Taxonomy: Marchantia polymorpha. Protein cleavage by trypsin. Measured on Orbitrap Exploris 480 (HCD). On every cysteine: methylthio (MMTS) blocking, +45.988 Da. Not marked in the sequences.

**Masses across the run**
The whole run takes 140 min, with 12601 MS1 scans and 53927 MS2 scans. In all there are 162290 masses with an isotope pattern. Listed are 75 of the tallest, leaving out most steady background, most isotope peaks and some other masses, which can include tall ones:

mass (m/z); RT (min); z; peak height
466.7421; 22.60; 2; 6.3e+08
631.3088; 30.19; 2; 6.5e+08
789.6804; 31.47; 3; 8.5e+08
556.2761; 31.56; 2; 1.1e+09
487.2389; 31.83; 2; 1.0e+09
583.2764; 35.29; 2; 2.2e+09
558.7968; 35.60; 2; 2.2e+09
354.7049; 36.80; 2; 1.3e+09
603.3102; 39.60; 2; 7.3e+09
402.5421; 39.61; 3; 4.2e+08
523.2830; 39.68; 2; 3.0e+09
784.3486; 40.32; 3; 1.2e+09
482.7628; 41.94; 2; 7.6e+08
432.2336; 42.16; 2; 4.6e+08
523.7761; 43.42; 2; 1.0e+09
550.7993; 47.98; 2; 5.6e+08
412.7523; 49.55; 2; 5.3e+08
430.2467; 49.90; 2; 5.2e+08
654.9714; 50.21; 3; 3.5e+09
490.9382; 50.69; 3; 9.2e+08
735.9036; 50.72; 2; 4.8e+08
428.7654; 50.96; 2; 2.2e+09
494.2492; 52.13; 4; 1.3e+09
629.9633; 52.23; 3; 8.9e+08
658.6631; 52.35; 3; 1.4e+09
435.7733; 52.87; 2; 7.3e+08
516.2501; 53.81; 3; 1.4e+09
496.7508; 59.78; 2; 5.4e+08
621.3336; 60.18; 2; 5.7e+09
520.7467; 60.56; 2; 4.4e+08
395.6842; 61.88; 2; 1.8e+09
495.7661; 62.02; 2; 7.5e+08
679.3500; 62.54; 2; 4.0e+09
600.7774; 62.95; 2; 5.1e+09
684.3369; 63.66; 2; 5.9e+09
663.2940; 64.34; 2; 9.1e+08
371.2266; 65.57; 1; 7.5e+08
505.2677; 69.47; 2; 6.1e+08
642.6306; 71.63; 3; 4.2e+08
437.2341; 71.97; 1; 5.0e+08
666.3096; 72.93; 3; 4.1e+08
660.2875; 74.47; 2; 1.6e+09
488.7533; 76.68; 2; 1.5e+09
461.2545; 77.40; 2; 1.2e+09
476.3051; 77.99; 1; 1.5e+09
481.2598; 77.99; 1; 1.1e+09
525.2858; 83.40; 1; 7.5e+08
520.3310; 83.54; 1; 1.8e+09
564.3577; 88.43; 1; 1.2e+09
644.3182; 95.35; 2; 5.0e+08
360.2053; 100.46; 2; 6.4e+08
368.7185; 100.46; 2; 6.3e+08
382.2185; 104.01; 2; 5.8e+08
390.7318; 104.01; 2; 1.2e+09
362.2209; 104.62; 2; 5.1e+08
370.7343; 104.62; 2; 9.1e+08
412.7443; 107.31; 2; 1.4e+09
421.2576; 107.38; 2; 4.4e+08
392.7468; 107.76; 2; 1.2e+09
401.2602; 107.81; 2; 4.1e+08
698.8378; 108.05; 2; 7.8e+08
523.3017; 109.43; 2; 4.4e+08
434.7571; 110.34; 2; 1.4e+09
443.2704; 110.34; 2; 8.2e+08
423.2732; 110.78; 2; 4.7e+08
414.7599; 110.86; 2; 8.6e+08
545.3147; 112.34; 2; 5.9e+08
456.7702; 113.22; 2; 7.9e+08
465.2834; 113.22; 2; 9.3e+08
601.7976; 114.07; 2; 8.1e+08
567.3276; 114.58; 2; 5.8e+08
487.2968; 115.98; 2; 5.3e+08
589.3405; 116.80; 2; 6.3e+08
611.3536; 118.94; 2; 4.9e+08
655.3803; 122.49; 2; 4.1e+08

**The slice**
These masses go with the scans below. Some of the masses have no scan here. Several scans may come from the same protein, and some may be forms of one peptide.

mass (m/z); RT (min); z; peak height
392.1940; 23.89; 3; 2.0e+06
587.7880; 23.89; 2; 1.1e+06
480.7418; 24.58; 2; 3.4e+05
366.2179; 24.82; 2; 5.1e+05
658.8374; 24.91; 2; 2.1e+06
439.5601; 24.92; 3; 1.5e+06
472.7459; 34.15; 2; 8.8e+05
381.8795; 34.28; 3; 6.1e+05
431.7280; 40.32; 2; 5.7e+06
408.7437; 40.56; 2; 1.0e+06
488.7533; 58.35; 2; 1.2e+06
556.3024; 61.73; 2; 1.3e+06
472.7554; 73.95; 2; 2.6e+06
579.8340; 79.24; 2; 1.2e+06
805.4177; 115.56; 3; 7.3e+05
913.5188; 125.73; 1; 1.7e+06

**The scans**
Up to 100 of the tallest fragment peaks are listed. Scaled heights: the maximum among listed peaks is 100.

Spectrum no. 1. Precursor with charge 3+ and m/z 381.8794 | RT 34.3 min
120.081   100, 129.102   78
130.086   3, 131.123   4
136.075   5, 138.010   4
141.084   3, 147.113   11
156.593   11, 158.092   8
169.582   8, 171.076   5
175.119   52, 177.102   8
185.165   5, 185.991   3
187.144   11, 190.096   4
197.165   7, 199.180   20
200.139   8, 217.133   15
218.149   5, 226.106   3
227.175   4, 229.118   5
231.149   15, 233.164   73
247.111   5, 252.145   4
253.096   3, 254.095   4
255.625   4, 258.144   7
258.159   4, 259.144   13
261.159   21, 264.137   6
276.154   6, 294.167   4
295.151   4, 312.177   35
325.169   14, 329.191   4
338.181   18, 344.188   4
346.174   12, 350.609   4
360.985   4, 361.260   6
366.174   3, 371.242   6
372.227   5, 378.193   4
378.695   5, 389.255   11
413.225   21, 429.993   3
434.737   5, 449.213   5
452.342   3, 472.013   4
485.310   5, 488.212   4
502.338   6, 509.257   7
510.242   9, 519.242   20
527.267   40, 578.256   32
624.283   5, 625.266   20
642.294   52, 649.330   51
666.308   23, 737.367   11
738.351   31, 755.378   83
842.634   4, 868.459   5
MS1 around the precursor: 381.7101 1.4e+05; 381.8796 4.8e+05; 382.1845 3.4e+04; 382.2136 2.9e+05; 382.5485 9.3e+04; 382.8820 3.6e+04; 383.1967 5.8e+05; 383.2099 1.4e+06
Peaks accounted for:
175.119  y1
312.177  y2
156.593  y2++
413.225  y3
527.267  y4
264.137  y4++
642.294  y5
755.378  y6
378.193  y6++
868.459  y7
434.737  y7++
389.255  b3
502.338  b4
158.092  y1-NH3
294.167  y2-H2O
295.151  y2-NH3
509.257  y4-H2O
510.242  y4-NH3
255.625  y4-NH3++
624.283  y5-H2O
625.266  y5-NH3
737.367  y6-H2O
738.351  y6-NH3
258.159  b2-H2O
259.144  b2-NH3
371.242  b3-H2O
372.227  b3-NH3
485.310  b4-NH3
361.260  a3
199.180  int IL-CO
227.175  int IL
229.118  int LD
233.164  int FI-CO
261.159  int FI
120.081  Imm-F
Peptide: KFILDNTHR
Estimated confidence: 0.99
Protein: Peptidase M16C associated domain-containing protein (Mp_4g12970, A0AAF6B9C8)

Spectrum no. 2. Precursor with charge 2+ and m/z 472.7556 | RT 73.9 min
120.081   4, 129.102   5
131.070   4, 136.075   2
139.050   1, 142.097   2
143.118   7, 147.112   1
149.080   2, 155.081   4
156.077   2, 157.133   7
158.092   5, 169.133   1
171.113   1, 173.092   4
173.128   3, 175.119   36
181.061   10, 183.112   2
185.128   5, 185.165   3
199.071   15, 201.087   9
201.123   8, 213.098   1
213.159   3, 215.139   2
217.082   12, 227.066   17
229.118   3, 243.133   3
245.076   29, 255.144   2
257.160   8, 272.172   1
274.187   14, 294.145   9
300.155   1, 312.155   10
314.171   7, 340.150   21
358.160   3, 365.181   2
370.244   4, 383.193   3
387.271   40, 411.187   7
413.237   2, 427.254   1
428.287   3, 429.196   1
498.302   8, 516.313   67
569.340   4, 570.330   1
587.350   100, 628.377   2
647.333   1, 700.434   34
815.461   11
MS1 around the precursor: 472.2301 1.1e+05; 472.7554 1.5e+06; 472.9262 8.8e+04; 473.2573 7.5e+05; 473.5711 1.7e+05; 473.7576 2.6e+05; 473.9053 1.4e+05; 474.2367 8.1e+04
Peaks accounted for:
175.119  y1
274.187  y2
387.271  y3
516.313  y4
587.350  y5
700.434  y6
815.461  y7
245.076  b2
358.160  b3
429.196  b4
158.092  y1-NH3
257.160  y2-NH3
370.244  y3-NH3
498.302  y4-H2O
569.340  y5-H2O
570.330  y5-NH3
227.066  b2-H2O
340.150  b3-H2O
411.187  b4-H2O
217.082  a2
157.133  int LA-CO
173.092  int AE-CO
185.128  int LA
185.165  int LV-CO
201.087  int AE
201.123  int DL-CO
213.159  int LV
215.139  int EL-CO
229.118  int DL
243.133  int EL
300.155  int DLA
314.171  int LAE
413.237  int AELV
427.254  int LAEL
Peptide: EDLAELVR
Estimated confidence: 0.65
Runners-up: EDIAELVR (0.35)
I/L variants: identical fragment masses.
Protein: Peptidase M16C associated domain-containing protein (Mp_4g12970, A0AAF6B9C8)

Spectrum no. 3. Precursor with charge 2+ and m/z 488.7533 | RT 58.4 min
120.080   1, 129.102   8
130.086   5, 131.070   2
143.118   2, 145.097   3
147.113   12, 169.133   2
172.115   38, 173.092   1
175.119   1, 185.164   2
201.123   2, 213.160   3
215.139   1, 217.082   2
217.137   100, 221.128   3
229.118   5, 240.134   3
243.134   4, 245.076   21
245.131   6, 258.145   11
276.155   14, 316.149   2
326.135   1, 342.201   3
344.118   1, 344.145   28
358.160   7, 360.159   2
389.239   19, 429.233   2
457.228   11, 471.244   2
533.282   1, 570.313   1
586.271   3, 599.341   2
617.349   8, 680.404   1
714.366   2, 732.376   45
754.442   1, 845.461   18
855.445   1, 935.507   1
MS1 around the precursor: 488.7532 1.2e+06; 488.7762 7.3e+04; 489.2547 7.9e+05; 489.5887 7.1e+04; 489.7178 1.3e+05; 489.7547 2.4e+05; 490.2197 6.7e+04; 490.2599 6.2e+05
Peaks accounted for:
147.113  y1
276.155  y2
389.239  y3
617.349  y5
732.376  y6
845.461  y7
245.131  b2
360.159  b3
129.102  y1-H2O
130.086  y1-NH3
258.145  y2-H2O
599.341  y5-H2O
714.366  y6-H2O
217.137  a2
185.164  int VL-CO
201.123  int ID-CO
213.160  int VL
215.139  int LE-CO
217.082  int DE-CO
229.118  int ID
243.134  int LE
245.076  int DE
326.135  int DEV-H2O
342.201  int EVL
344.145  int DEV
358.160  int IDE
457.228  int IDEV
471.244  int EVLE
Peptide: MIDEVLEK
Estimated confidence: 0.99
Protein: Glutamyl-tRNA(Gln) amidotransferase subunit B, chloroplastic/mitochondrial (GATB, A0A176WMY5)

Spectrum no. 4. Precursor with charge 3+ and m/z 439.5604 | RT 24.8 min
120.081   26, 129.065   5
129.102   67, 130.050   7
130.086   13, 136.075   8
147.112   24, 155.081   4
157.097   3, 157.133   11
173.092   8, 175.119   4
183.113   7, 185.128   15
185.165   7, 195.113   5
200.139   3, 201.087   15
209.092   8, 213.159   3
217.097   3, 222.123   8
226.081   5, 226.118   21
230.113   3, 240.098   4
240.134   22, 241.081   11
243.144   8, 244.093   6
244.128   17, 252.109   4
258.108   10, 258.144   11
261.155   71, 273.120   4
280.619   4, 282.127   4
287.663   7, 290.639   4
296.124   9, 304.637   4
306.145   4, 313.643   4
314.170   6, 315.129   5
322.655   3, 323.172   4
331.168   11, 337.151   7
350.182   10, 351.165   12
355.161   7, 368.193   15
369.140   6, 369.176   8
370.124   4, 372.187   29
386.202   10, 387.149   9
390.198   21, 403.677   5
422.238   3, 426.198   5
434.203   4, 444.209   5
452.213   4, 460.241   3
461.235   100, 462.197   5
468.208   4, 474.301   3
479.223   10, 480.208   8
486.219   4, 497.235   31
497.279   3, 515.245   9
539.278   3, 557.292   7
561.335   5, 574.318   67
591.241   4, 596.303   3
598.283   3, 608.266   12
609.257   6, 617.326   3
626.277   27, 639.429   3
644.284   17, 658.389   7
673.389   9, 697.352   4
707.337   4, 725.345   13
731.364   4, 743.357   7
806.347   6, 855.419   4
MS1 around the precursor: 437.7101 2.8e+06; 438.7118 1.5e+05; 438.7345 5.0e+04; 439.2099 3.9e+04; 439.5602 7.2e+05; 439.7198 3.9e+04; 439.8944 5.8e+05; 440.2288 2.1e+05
Peaks accounted for:
147.112  y1
261.155  y2
390.198  y3
461.235  y4
574.318  y5
287.663  y5++
673.389  y6
258.144  b2
386.202  b3
515.245  b4
644.284  b5
743.357  b6
129.102  y1-H2O
130.086  y1-NH3
243.144  y2-H2O
244.128  y2-NH3
372.187  y3-H2O
444.209  y4-NH3
557.292  y5-NH3
240.134  b2-H2O
368.193  b3-H2O
369.176  b3-NH3
497.235  b4-H2O
626.277  b5-H2O
313.643  b5-H2O++
725.345  b6-H2O
157.133  int LA-CO
173.092  int AE-CO
185.128  int LA
185.165  int VL-CO
201.087  int AE
213.159  int VL
226.081  int EN-H2O
230.113  int QE-CO
240.098  int QE-H2O
244.093  int EN
258.108  int QE
314.170  int LAE
315.129  int AEN
369.140  int QEE-H2O
387.149  int QEE
486.219  int QEEV
Peptide: EKQEEVLAENK
Estimated confidence: 0.99
Protein: KRR-R motif-containing protein 1 (AXG93_4689s1300, A0A176WM02)

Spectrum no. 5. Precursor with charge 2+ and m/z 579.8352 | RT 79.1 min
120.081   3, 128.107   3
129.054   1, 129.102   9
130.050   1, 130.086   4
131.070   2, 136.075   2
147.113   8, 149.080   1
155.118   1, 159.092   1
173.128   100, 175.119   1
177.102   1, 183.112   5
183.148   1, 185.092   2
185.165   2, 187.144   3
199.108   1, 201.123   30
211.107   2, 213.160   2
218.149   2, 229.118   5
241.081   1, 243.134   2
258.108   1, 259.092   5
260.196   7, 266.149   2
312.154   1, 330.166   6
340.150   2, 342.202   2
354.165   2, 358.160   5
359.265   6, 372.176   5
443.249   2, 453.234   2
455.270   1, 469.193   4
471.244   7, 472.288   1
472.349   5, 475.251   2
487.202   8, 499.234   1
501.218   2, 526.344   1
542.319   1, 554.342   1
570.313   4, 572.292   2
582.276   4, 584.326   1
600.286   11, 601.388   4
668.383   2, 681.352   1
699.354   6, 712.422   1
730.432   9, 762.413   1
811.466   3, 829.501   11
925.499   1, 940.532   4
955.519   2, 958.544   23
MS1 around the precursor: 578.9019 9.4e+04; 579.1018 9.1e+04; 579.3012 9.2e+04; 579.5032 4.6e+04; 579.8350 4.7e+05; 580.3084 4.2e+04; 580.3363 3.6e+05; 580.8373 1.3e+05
Peaks accounted for:
147.113  y1
260.196  y2
359.265  y3
472.349  y4
601.388  y5
730.432  y6
829.501  y7
958.544  y8
201.123  b2
330.166  b3
129.102  y1-H2O
130.086  y1-NH3
712.422  y6-H2O
940.532  y8-H2O
183.112  b2-H2O
312.154  b3-H2O
173.128  a2
185.165  int LV-CO
211.107  int VE-H2O
213.160  int LV
229.118  int VE
241.081  int EE-H2O
243.134  int EL
259.092  int EE
340.150  int EVE-H2O
342.202  int ELV
354.165  int EEL-H2O
358.160  int EVE
372.176  int EEL
471.244  int VEEL
487.202  int EVEE
Peptide: TVEVEELVIK
Estimated confidence: 0.99
Protein: Peptidase M16C associated domain-containing protein (Mp_4g12970, A0AAF6B9C8)

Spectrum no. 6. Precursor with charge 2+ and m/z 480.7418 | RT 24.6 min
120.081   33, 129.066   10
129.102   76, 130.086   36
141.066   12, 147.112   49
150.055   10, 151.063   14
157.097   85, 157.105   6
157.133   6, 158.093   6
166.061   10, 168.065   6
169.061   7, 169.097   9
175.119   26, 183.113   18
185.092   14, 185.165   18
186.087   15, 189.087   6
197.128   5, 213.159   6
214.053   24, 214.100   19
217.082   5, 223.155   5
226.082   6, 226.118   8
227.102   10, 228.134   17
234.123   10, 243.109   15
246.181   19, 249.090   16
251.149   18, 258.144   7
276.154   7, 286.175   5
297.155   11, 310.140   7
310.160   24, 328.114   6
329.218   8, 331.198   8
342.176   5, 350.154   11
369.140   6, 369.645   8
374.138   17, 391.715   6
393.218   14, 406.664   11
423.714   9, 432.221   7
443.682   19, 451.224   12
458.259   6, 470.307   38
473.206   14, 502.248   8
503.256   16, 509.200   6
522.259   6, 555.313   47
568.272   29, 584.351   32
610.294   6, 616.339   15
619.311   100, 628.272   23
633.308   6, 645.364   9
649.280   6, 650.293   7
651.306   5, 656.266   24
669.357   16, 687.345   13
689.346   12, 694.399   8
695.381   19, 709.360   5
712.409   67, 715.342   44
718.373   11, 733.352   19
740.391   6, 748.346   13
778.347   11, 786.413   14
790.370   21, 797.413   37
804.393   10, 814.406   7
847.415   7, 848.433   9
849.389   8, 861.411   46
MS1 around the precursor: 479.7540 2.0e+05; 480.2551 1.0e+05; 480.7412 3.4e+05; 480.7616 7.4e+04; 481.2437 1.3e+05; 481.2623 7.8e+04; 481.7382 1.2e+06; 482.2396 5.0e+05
Peaks accounted for:
147.112  y1
246.181  y2
393.218  y3
522.259  y4
619.311  y5
310.160  y5++
733.352  y6
804.393  y7
861.411  y8
157.097  b2
228.134  b3
342.176  b4
568.272  b6
130.086  y1-NH3
329.218  y3-CH4SO
458.259  y4-CH4SO
555.313  y5-CH4SO
669.357  y6-CH4SO
715.342  y6-H2O
740.391  y7-CH4SO
797.413  y8-CH4SO
651.306  b7-CH4SO
129.102  a2
243.109  int GAN
374.138  int PEM[Oxidation]
473.206  int PEM[Oxidation]V
Peptide: VGANPEM[Oxidation]VK
Estimated confidence: 0.99
Protein: Peptidase M16C associated domain-containing protein (Mp_4g12970, A0AAF6B9C8)

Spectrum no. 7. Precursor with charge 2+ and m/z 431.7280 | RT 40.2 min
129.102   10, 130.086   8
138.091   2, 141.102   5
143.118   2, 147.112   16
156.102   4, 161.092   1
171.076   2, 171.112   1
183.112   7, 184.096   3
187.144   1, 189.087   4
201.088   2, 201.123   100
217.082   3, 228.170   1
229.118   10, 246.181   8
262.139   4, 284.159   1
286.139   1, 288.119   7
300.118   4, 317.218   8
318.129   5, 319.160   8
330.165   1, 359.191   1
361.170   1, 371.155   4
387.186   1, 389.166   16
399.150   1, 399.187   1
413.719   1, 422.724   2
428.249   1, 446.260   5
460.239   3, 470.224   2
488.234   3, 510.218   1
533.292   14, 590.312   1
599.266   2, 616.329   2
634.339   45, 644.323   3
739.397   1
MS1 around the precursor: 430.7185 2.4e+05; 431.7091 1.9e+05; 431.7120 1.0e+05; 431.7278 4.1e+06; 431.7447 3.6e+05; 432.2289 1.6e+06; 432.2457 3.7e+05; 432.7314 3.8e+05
Peaks accounted for:
147.112  y1
246.181  y2
317.218  y3
446.260  y4
533.292  y5
634.339  y6
229.118  b2
330.165  b3
129.102  y1-H2O
130.086  y1-NH3
228.170  y2-H2O
428.249  y4-H2O
616.329  y6-H2O
399.187  b4-H2O
599.266  b6-H2O
201.123  a2
422.724  precursor-H2O++
143.118  int AV-CO
161.092  int TS-CO
171.076  int TS-H2O
171.112  int AV
189.087  int TS
201.088  int EA
217.082  int SE
288.119  int SEA
300.118  int TSE-H2O
318.129  int TSE
387.186  int SEAV
389.166  int TSEA
Peptide: DLTSEAVK
Estimated confidence: 0.99
Protein: TRASH domain-containing protein (AXG93_4027s1300, A0A176W5U0)

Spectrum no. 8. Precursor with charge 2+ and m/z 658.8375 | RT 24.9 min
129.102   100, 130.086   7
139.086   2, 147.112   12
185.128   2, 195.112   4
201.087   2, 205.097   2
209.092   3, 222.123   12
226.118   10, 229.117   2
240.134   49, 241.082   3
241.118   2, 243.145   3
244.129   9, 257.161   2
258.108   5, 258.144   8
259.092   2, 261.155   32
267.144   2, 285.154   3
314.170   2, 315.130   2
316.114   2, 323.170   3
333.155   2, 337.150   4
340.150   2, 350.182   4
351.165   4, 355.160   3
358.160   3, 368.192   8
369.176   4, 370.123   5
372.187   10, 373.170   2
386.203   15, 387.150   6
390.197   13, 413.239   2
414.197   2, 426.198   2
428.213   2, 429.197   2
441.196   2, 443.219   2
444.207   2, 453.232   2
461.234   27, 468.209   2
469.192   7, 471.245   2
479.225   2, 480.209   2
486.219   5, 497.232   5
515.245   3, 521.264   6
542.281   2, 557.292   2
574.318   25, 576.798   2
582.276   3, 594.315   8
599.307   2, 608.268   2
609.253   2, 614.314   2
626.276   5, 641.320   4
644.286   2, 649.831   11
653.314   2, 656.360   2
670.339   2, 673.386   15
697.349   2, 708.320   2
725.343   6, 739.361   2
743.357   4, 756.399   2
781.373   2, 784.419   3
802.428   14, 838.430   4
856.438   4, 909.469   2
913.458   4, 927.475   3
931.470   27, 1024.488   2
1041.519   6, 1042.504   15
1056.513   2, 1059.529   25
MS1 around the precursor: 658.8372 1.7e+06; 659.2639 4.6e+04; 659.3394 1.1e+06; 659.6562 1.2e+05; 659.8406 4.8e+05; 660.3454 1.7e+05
Same neutral mass as scan 4, in a different charge state and at about the same time. The peaks in common include that scan's b5, b6, y1, y2, y3, y4, y5 and y6.
Peaks accounted for:
147.112  y1
261.155  y2
390.197  y3
461.234  y4
574.318  y5
673.386  y6
802.428  y7
931.470  y8
1059.529  y9
594.315  y10++
258.144  b2
386.203  b3
515.245  b4
644.286  b5
743.357  b6
856.438  b7
927.475  b8
1056.513  b9
129.102  y1-H2O
130.086  y1-NH3
243.145  y2-H2O
244.129  y2-NH3
372.187  y3-H2O
373.170  y3-NH3
443.219  y4-H2O
444.207  y4-NH3
557.292  y5-NH3
656.360  y6-NH3
784.419  y7-H2O
913.458  y8-H2O
1041.519  y9-H2O
1042.504  y9-NH3
521.264  y9-H2O++
240.134  b2-H2O
241.118  b2-NH3
368.192  b3-H2O
369.176  b3-NH3
497.232  b4-H2O
626.276  b5-H2O
725.343  b6-H2O
838.430  b7-H2O
909.469  b8-H2O
649.831  precursor-H2O++
185.128  int LA
201.087  int AE
229.117  int EV
241.082  int EE-H2O
257.161  int KQ
258.108  int QE
259.092  int EE
314.170  int LAE
315.130  int AEN
340.150  int EEV-H2O
358.160  int EEV
387.150  int QEE
413.239  int EVLA
428.213  int LAEN
471.245  int EEVL
486.219  int QEEV
Peptide: EKQEEVLAENK
Estimated confidence: 0.99
Protein: KRR-R motif-containing protein 1 (AXG93_4689s1300, A0A176WM02)

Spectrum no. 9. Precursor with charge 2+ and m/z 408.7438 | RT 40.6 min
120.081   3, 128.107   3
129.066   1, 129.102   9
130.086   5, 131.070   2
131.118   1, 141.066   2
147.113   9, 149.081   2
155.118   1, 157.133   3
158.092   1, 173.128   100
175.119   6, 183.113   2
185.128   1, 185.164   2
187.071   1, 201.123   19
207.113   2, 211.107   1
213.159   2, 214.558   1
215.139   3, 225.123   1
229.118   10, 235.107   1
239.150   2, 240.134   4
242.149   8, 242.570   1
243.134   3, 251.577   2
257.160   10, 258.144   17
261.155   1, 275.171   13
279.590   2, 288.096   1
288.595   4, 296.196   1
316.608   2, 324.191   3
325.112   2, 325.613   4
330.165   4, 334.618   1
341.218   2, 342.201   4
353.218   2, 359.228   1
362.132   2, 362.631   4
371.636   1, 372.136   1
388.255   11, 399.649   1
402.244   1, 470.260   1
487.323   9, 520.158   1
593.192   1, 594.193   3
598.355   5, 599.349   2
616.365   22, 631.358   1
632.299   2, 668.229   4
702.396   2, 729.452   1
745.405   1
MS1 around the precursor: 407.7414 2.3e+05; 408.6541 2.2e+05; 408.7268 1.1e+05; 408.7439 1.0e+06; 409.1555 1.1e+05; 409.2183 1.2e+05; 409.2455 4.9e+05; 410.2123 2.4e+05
Peaks accounted for:
147.113  y1
275.171  y2
388.255  y3
487.323  y4
616.365  y5
729.452  y6
201.123  b2
330.165  b3
129.102  y1-H2O
130.086  y1-NH3
257.160  y2-H2O
258.144  y2-NH3
598.355  y5-H2O
183.113  b2-H2O
173.128  a2
185.164  int VI-CO
211.107  int EV-H2O
213.159  int VI
215.139  int LE-CO
225.123  int LE-H2O
229.118  int EV
242.149  int IQ
243.134  int LE
324.191  int LEV-H2O
341.218  int VIQ
342.201  int LEV
470.260  int EVIQ
Peptide: SLEVIQK
Estimated confidence: 0.99
Protein: TRASH domain-containing protein (AXG93_4027s1300, A0A176W5U0)

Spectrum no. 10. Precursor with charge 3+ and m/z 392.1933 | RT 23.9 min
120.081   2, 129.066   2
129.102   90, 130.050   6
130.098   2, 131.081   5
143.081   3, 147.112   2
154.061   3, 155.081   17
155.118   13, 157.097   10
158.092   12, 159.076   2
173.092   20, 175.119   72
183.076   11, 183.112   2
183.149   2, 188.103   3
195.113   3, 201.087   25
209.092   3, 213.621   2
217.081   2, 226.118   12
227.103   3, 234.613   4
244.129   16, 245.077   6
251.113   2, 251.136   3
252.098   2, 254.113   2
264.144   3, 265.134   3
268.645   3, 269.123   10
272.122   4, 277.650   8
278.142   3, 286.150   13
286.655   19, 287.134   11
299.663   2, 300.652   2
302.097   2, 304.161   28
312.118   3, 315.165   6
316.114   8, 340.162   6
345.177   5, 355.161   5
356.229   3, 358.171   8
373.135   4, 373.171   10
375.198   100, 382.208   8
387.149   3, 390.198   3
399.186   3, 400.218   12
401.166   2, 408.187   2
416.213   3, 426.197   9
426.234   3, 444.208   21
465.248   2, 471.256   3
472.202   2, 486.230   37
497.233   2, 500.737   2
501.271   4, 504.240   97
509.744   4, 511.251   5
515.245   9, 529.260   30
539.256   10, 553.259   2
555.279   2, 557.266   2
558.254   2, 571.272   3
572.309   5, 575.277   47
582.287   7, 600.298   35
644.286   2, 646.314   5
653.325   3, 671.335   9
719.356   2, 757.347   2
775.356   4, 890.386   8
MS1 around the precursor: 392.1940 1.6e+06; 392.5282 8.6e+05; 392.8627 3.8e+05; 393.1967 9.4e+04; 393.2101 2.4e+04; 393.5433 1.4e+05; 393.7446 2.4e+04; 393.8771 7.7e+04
Peaks accounted for:
175.119  y1
304.161  y2
375.198  y3
188.103  y3++
504.240  y4
575.277  y5
646.314  y6
775.356  y7
890.386  y8
509.744  y9++
340.162  y9+++
157.097  b2
400.218  b4
529.260  b5
265.134  b5++
600.298  b6
300.652  b6++
671.335  b7
500.737  b10++
158.092  y1-NH3
286.150  y2-H2O
287.134  y2-NH3
358.171  y3-NH3
486.230  y4-H2O
557.266  y5-H2O
558.254  y5-NH3
757.347  y7-H2O
382.208  b4-H2O
511.251  b5-H2O
582.287  b6-H2O
653.325  b7-H2O
129.102  a2
143.081  int AA
173.092  int EA-CO
183.076  int EA-H2O
201.087  int EA
217.081  int DE-CO
244.129  int KD
245.077  int DE
254.113  int EAA-H2O
272.122  int EAA
316.114  int DEA
355.161  int KDE-H2O
373.171  int KDE
387.149  int DEAA
401.166  int EAAE
444.208  int KDEA
Peptide: GVKDEAAEAER
Estimated confidence: 0.99
Protein: Peptidase M16C associated domain-containing protein (Mp_4g12970, A0AAF6B9C8)

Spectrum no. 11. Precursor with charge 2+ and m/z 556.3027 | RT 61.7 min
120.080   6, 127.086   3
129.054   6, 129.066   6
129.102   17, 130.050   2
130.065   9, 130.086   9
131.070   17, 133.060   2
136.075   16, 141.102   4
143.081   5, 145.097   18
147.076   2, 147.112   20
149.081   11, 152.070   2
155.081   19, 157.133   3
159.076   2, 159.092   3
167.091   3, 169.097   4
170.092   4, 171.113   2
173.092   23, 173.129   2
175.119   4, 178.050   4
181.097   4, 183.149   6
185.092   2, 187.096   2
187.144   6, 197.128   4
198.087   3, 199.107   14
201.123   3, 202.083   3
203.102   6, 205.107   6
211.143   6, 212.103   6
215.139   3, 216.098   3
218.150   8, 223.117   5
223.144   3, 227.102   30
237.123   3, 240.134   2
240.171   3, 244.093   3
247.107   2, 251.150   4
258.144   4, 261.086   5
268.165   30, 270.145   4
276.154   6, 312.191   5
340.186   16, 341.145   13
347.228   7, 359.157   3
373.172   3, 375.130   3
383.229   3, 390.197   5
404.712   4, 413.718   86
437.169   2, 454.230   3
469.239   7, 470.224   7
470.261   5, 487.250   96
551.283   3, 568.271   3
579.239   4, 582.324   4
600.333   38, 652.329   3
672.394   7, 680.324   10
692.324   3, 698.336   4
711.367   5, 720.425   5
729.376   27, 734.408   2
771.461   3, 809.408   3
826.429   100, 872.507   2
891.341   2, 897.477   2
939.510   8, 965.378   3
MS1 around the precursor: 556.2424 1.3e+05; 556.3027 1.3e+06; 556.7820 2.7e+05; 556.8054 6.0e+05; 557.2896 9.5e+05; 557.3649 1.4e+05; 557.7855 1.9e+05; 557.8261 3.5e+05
Peaks accounted for:
147.112  y1
276.154  y2
390.197  y3
487.250  y4
600.333  y5
729.376  y6
826.429  y7
413.718  y7++
939.510  y8
470.261  y8++
173.092  b2
383.229  b4
129.102  y1-H2O
130.086  y1-NH3
258.144  y2-H2O
373.172  y3-NH3
469.239  y4-H2O
470.224  y4-NH3
582.324  y5-H2O
711.367  y6-H2O
809.408  y7-NH3
404.712  y7-H2O++
155.081  b2-H2O
268.165  b3-H2O
145.097  a2
183.149  int LP-CO
187.144  int TL-CO
197.128  int TL-H2O
199.107  int PE-CO
211.143  int LP
212.103  int PN
215.139  int TL
216.098  int NE-CO
227.102  int PE
244.093  int NE
312.191  int TLP
340.186  int LPE
341.145  int PNE
454.230  int ELPN
551.283  int PELPN
680.324  int PELPNE
Peptide: ATLPELPNEK
Estimated confidence: 0.99
Protein: Glutamyl-tRNA(Gln) amidotransferase subunit B, chloroplastic/mitochondrial (GATB, A0A176WMY5)

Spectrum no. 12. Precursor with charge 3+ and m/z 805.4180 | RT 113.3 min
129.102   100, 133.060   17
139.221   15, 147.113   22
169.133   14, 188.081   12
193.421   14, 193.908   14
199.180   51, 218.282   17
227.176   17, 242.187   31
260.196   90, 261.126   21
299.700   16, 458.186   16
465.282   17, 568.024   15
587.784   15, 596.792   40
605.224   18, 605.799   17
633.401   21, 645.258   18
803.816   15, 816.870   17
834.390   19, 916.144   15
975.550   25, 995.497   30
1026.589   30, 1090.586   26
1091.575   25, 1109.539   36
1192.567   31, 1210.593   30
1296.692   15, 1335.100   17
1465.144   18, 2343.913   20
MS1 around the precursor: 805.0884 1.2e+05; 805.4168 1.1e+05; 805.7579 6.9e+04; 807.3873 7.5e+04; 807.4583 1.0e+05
Peaks accounted for: -
Peptide: not identified

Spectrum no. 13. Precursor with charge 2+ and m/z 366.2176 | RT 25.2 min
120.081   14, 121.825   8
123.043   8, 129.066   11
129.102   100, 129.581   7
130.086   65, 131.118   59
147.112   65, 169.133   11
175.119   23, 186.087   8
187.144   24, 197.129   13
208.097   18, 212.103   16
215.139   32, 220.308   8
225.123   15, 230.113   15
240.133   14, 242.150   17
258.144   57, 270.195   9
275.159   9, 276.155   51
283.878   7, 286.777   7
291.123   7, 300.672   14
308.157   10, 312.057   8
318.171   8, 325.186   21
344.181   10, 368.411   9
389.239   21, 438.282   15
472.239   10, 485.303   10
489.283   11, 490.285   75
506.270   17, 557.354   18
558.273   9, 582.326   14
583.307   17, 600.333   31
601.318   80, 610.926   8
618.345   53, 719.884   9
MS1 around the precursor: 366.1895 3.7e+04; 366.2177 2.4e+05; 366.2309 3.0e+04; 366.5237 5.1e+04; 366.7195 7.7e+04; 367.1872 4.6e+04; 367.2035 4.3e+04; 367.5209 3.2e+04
Peaks accounted for: -
Peptide: unknown

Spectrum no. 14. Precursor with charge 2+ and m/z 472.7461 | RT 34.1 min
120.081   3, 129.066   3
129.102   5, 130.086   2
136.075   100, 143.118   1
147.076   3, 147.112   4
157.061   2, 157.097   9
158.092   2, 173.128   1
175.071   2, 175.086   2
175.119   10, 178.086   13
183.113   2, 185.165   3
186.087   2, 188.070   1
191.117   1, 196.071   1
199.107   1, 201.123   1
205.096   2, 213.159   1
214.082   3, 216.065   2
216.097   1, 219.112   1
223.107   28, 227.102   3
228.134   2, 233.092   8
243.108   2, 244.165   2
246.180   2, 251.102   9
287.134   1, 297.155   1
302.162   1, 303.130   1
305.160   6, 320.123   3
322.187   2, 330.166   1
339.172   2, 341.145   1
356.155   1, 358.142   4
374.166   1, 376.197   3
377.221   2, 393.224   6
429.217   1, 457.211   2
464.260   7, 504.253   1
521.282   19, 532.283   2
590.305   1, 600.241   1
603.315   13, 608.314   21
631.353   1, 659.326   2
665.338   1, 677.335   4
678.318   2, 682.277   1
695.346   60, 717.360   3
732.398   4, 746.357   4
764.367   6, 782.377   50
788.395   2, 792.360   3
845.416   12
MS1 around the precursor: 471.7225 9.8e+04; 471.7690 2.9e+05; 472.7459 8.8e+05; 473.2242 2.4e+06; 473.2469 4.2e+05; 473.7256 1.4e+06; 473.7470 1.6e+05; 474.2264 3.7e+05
Against scan 6, this peptide measures about 15.99 Da lighter. Recurring here: scan 6's b2, b3, y1 and y2. Moved by the same mass, divided by the ion's charge: scan 6's y3 to 377.221, y5 to 603.315, y5++ to 302.162, y6 to 717.360, y7 to 788.395.
Peaks accounted for:
147.112  y1
246.180  y2
377.221  y3
603.315  y5
302.162  y5++
717.360  y6
788.395  y7
845.416  y8
157.097  b2
228.134  b3
130.086  y1-NH3
129.102  a2
Peptide: VGANPEMVK
Estimated confidence: 0.90
Protein: Peptidase M16C associated domain-containing protein (Mp_4g12970, A0AAF6B9C8)
Probably mixed in: YSSSGAAFR (2+), giving y1 175.119, b2 251.102, y2 322.187, y3 393.224, y4 464.260, y5 521.282, y6 608.314, y7 695.346, y8 782.377

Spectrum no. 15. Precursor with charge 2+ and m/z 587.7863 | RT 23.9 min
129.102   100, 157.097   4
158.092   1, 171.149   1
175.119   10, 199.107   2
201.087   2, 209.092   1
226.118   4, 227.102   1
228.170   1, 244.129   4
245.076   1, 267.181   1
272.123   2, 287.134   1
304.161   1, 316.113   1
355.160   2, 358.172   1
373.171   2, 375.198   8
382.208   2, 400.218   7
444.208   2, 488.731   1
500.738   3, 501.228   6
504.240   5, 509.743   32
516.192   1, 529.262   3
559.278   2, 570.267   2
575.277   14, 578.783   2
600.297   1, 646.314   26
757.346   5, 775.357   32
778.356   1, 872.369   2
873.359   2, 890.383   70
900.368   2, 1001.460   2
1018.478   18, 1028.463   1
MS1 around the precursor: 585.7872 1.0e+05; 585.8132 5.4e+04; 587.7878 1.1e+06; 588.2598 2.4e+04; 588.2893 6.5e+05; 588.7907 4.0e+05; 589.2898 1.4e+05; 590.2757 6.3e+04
The same neutral mass as scan 10, at another charge and at about the same time. Recurring here: scan 10's y2, y3, y4, y5, y6, y7, y8 and y9++.
Peaks accounted for:
175.119  y1
304.161  y2
375.198  y3
504.240  y4
575.277  y5
646.314  y6
775.357  y7
890.383  y8
1018.478  y9
509.743  y9++
559.278  y10++
157.097  b2
400.218  b4
529.262  b5
600.297  b6
158.092  y1-NH3
287.134  y2-NH3
358.172  y3-NH3
757.346  y7-H2O
872.369  y8-H2O
873.359  y8-NH3
1001.460  y9-NH3
501.228  y9-NH3++
267.181  b3-H2O
382.208  b4-H2O
129.102  a2
578.783  precursor-H2O++
201.087  int EA
228.170  int VK
244.129  int KD
245.076  int DE
272.123  int EAA
316.113  int DEA
355.160  int KDE-H2O
373.171  int KDE
444.208  int KDEA
Peptide: GVKDEAAEAER
Estimated confidence: 0.99
Protein: Peptidase M16C associated domain-containing protein (Mp_4g12970, A0AAF6B9C8)

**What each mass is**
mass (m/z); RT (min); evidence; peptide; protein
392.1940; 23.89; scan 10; GVKDEAAEAER; Peptidase M16C associated domain-containing protein (A0AAF6B9C8)
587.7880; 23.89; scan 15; GVKDEAAEAER; Peptidase M16C associated domain-containing protein (A0AAF6B9C8)
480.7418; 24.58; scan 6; VGANPEM[Oxidation]VK; Peptidase M16C associated domain-containing protein (A0AAF6B9C8)
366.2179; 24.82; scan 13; no label; -
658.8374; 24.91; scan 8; EKQEEVLAENK; KRR-R motif-containing protein 1 (A0A176WM02)
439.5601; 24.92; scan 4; EKQEEVLAENK; KRR-R motif-containing protein 1 (A0A176WM02)
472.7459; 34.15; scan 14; VGANPEMVK; Peptidase M16C associated domain-containing protein (A0AAF6B9C8)
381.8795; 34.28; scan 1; KFILDNTHR; Peptidase M16C associated domain-containing protein (A0AAF6B9C8)
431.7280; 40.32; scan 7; DLTSEAVK; TRASH domain-containing protein (A0A176W5U0)
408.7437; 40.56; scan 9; SLEVIQK; TRASH domain-containing protein (A0A176W5U0)
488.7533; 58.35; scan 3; MIDEVLEK; GATB
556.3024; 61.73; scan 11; ATLPELPNEK; GATB
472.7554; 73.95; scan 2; EDLAELVR (I or L uncertain); Peptidase M16C associated domain-containing protein (A0AAF6B9C8)
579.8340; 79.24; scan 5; TVEVEELVIK; Peptidase M16C associated domain-containing protein (A0AAF6B9C8)
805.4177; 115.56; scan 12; no label; -
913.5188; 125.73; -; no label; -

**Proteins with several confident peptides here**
- Scans 1, 2, 5, 6, 10, 14 and 15: 5 peptides of Peptidase M16C associated domain-containing protein (Mp_4g12970, A0AAF6B9C8). These scans cover residues 102-110, 465-474, 560-568, 580-590 and 601-608 of its 1087 residues.
- Scans 3 and 11: 2 peptides of Glutamyl-tRNA(Gln) amidotransferase subunit B, chloroplastic/mitochondrial (GATB, A0A176WMY5). These scans cover residues 403-412 and 533-540 of its 586 residues.
- Scans 7 and 9: 2 peptides of TRASH domain-containing protein (AXG93_4027s1300, A0A176W5U0). These scans cover residues 231-238 and 256-262 of its 330 residues.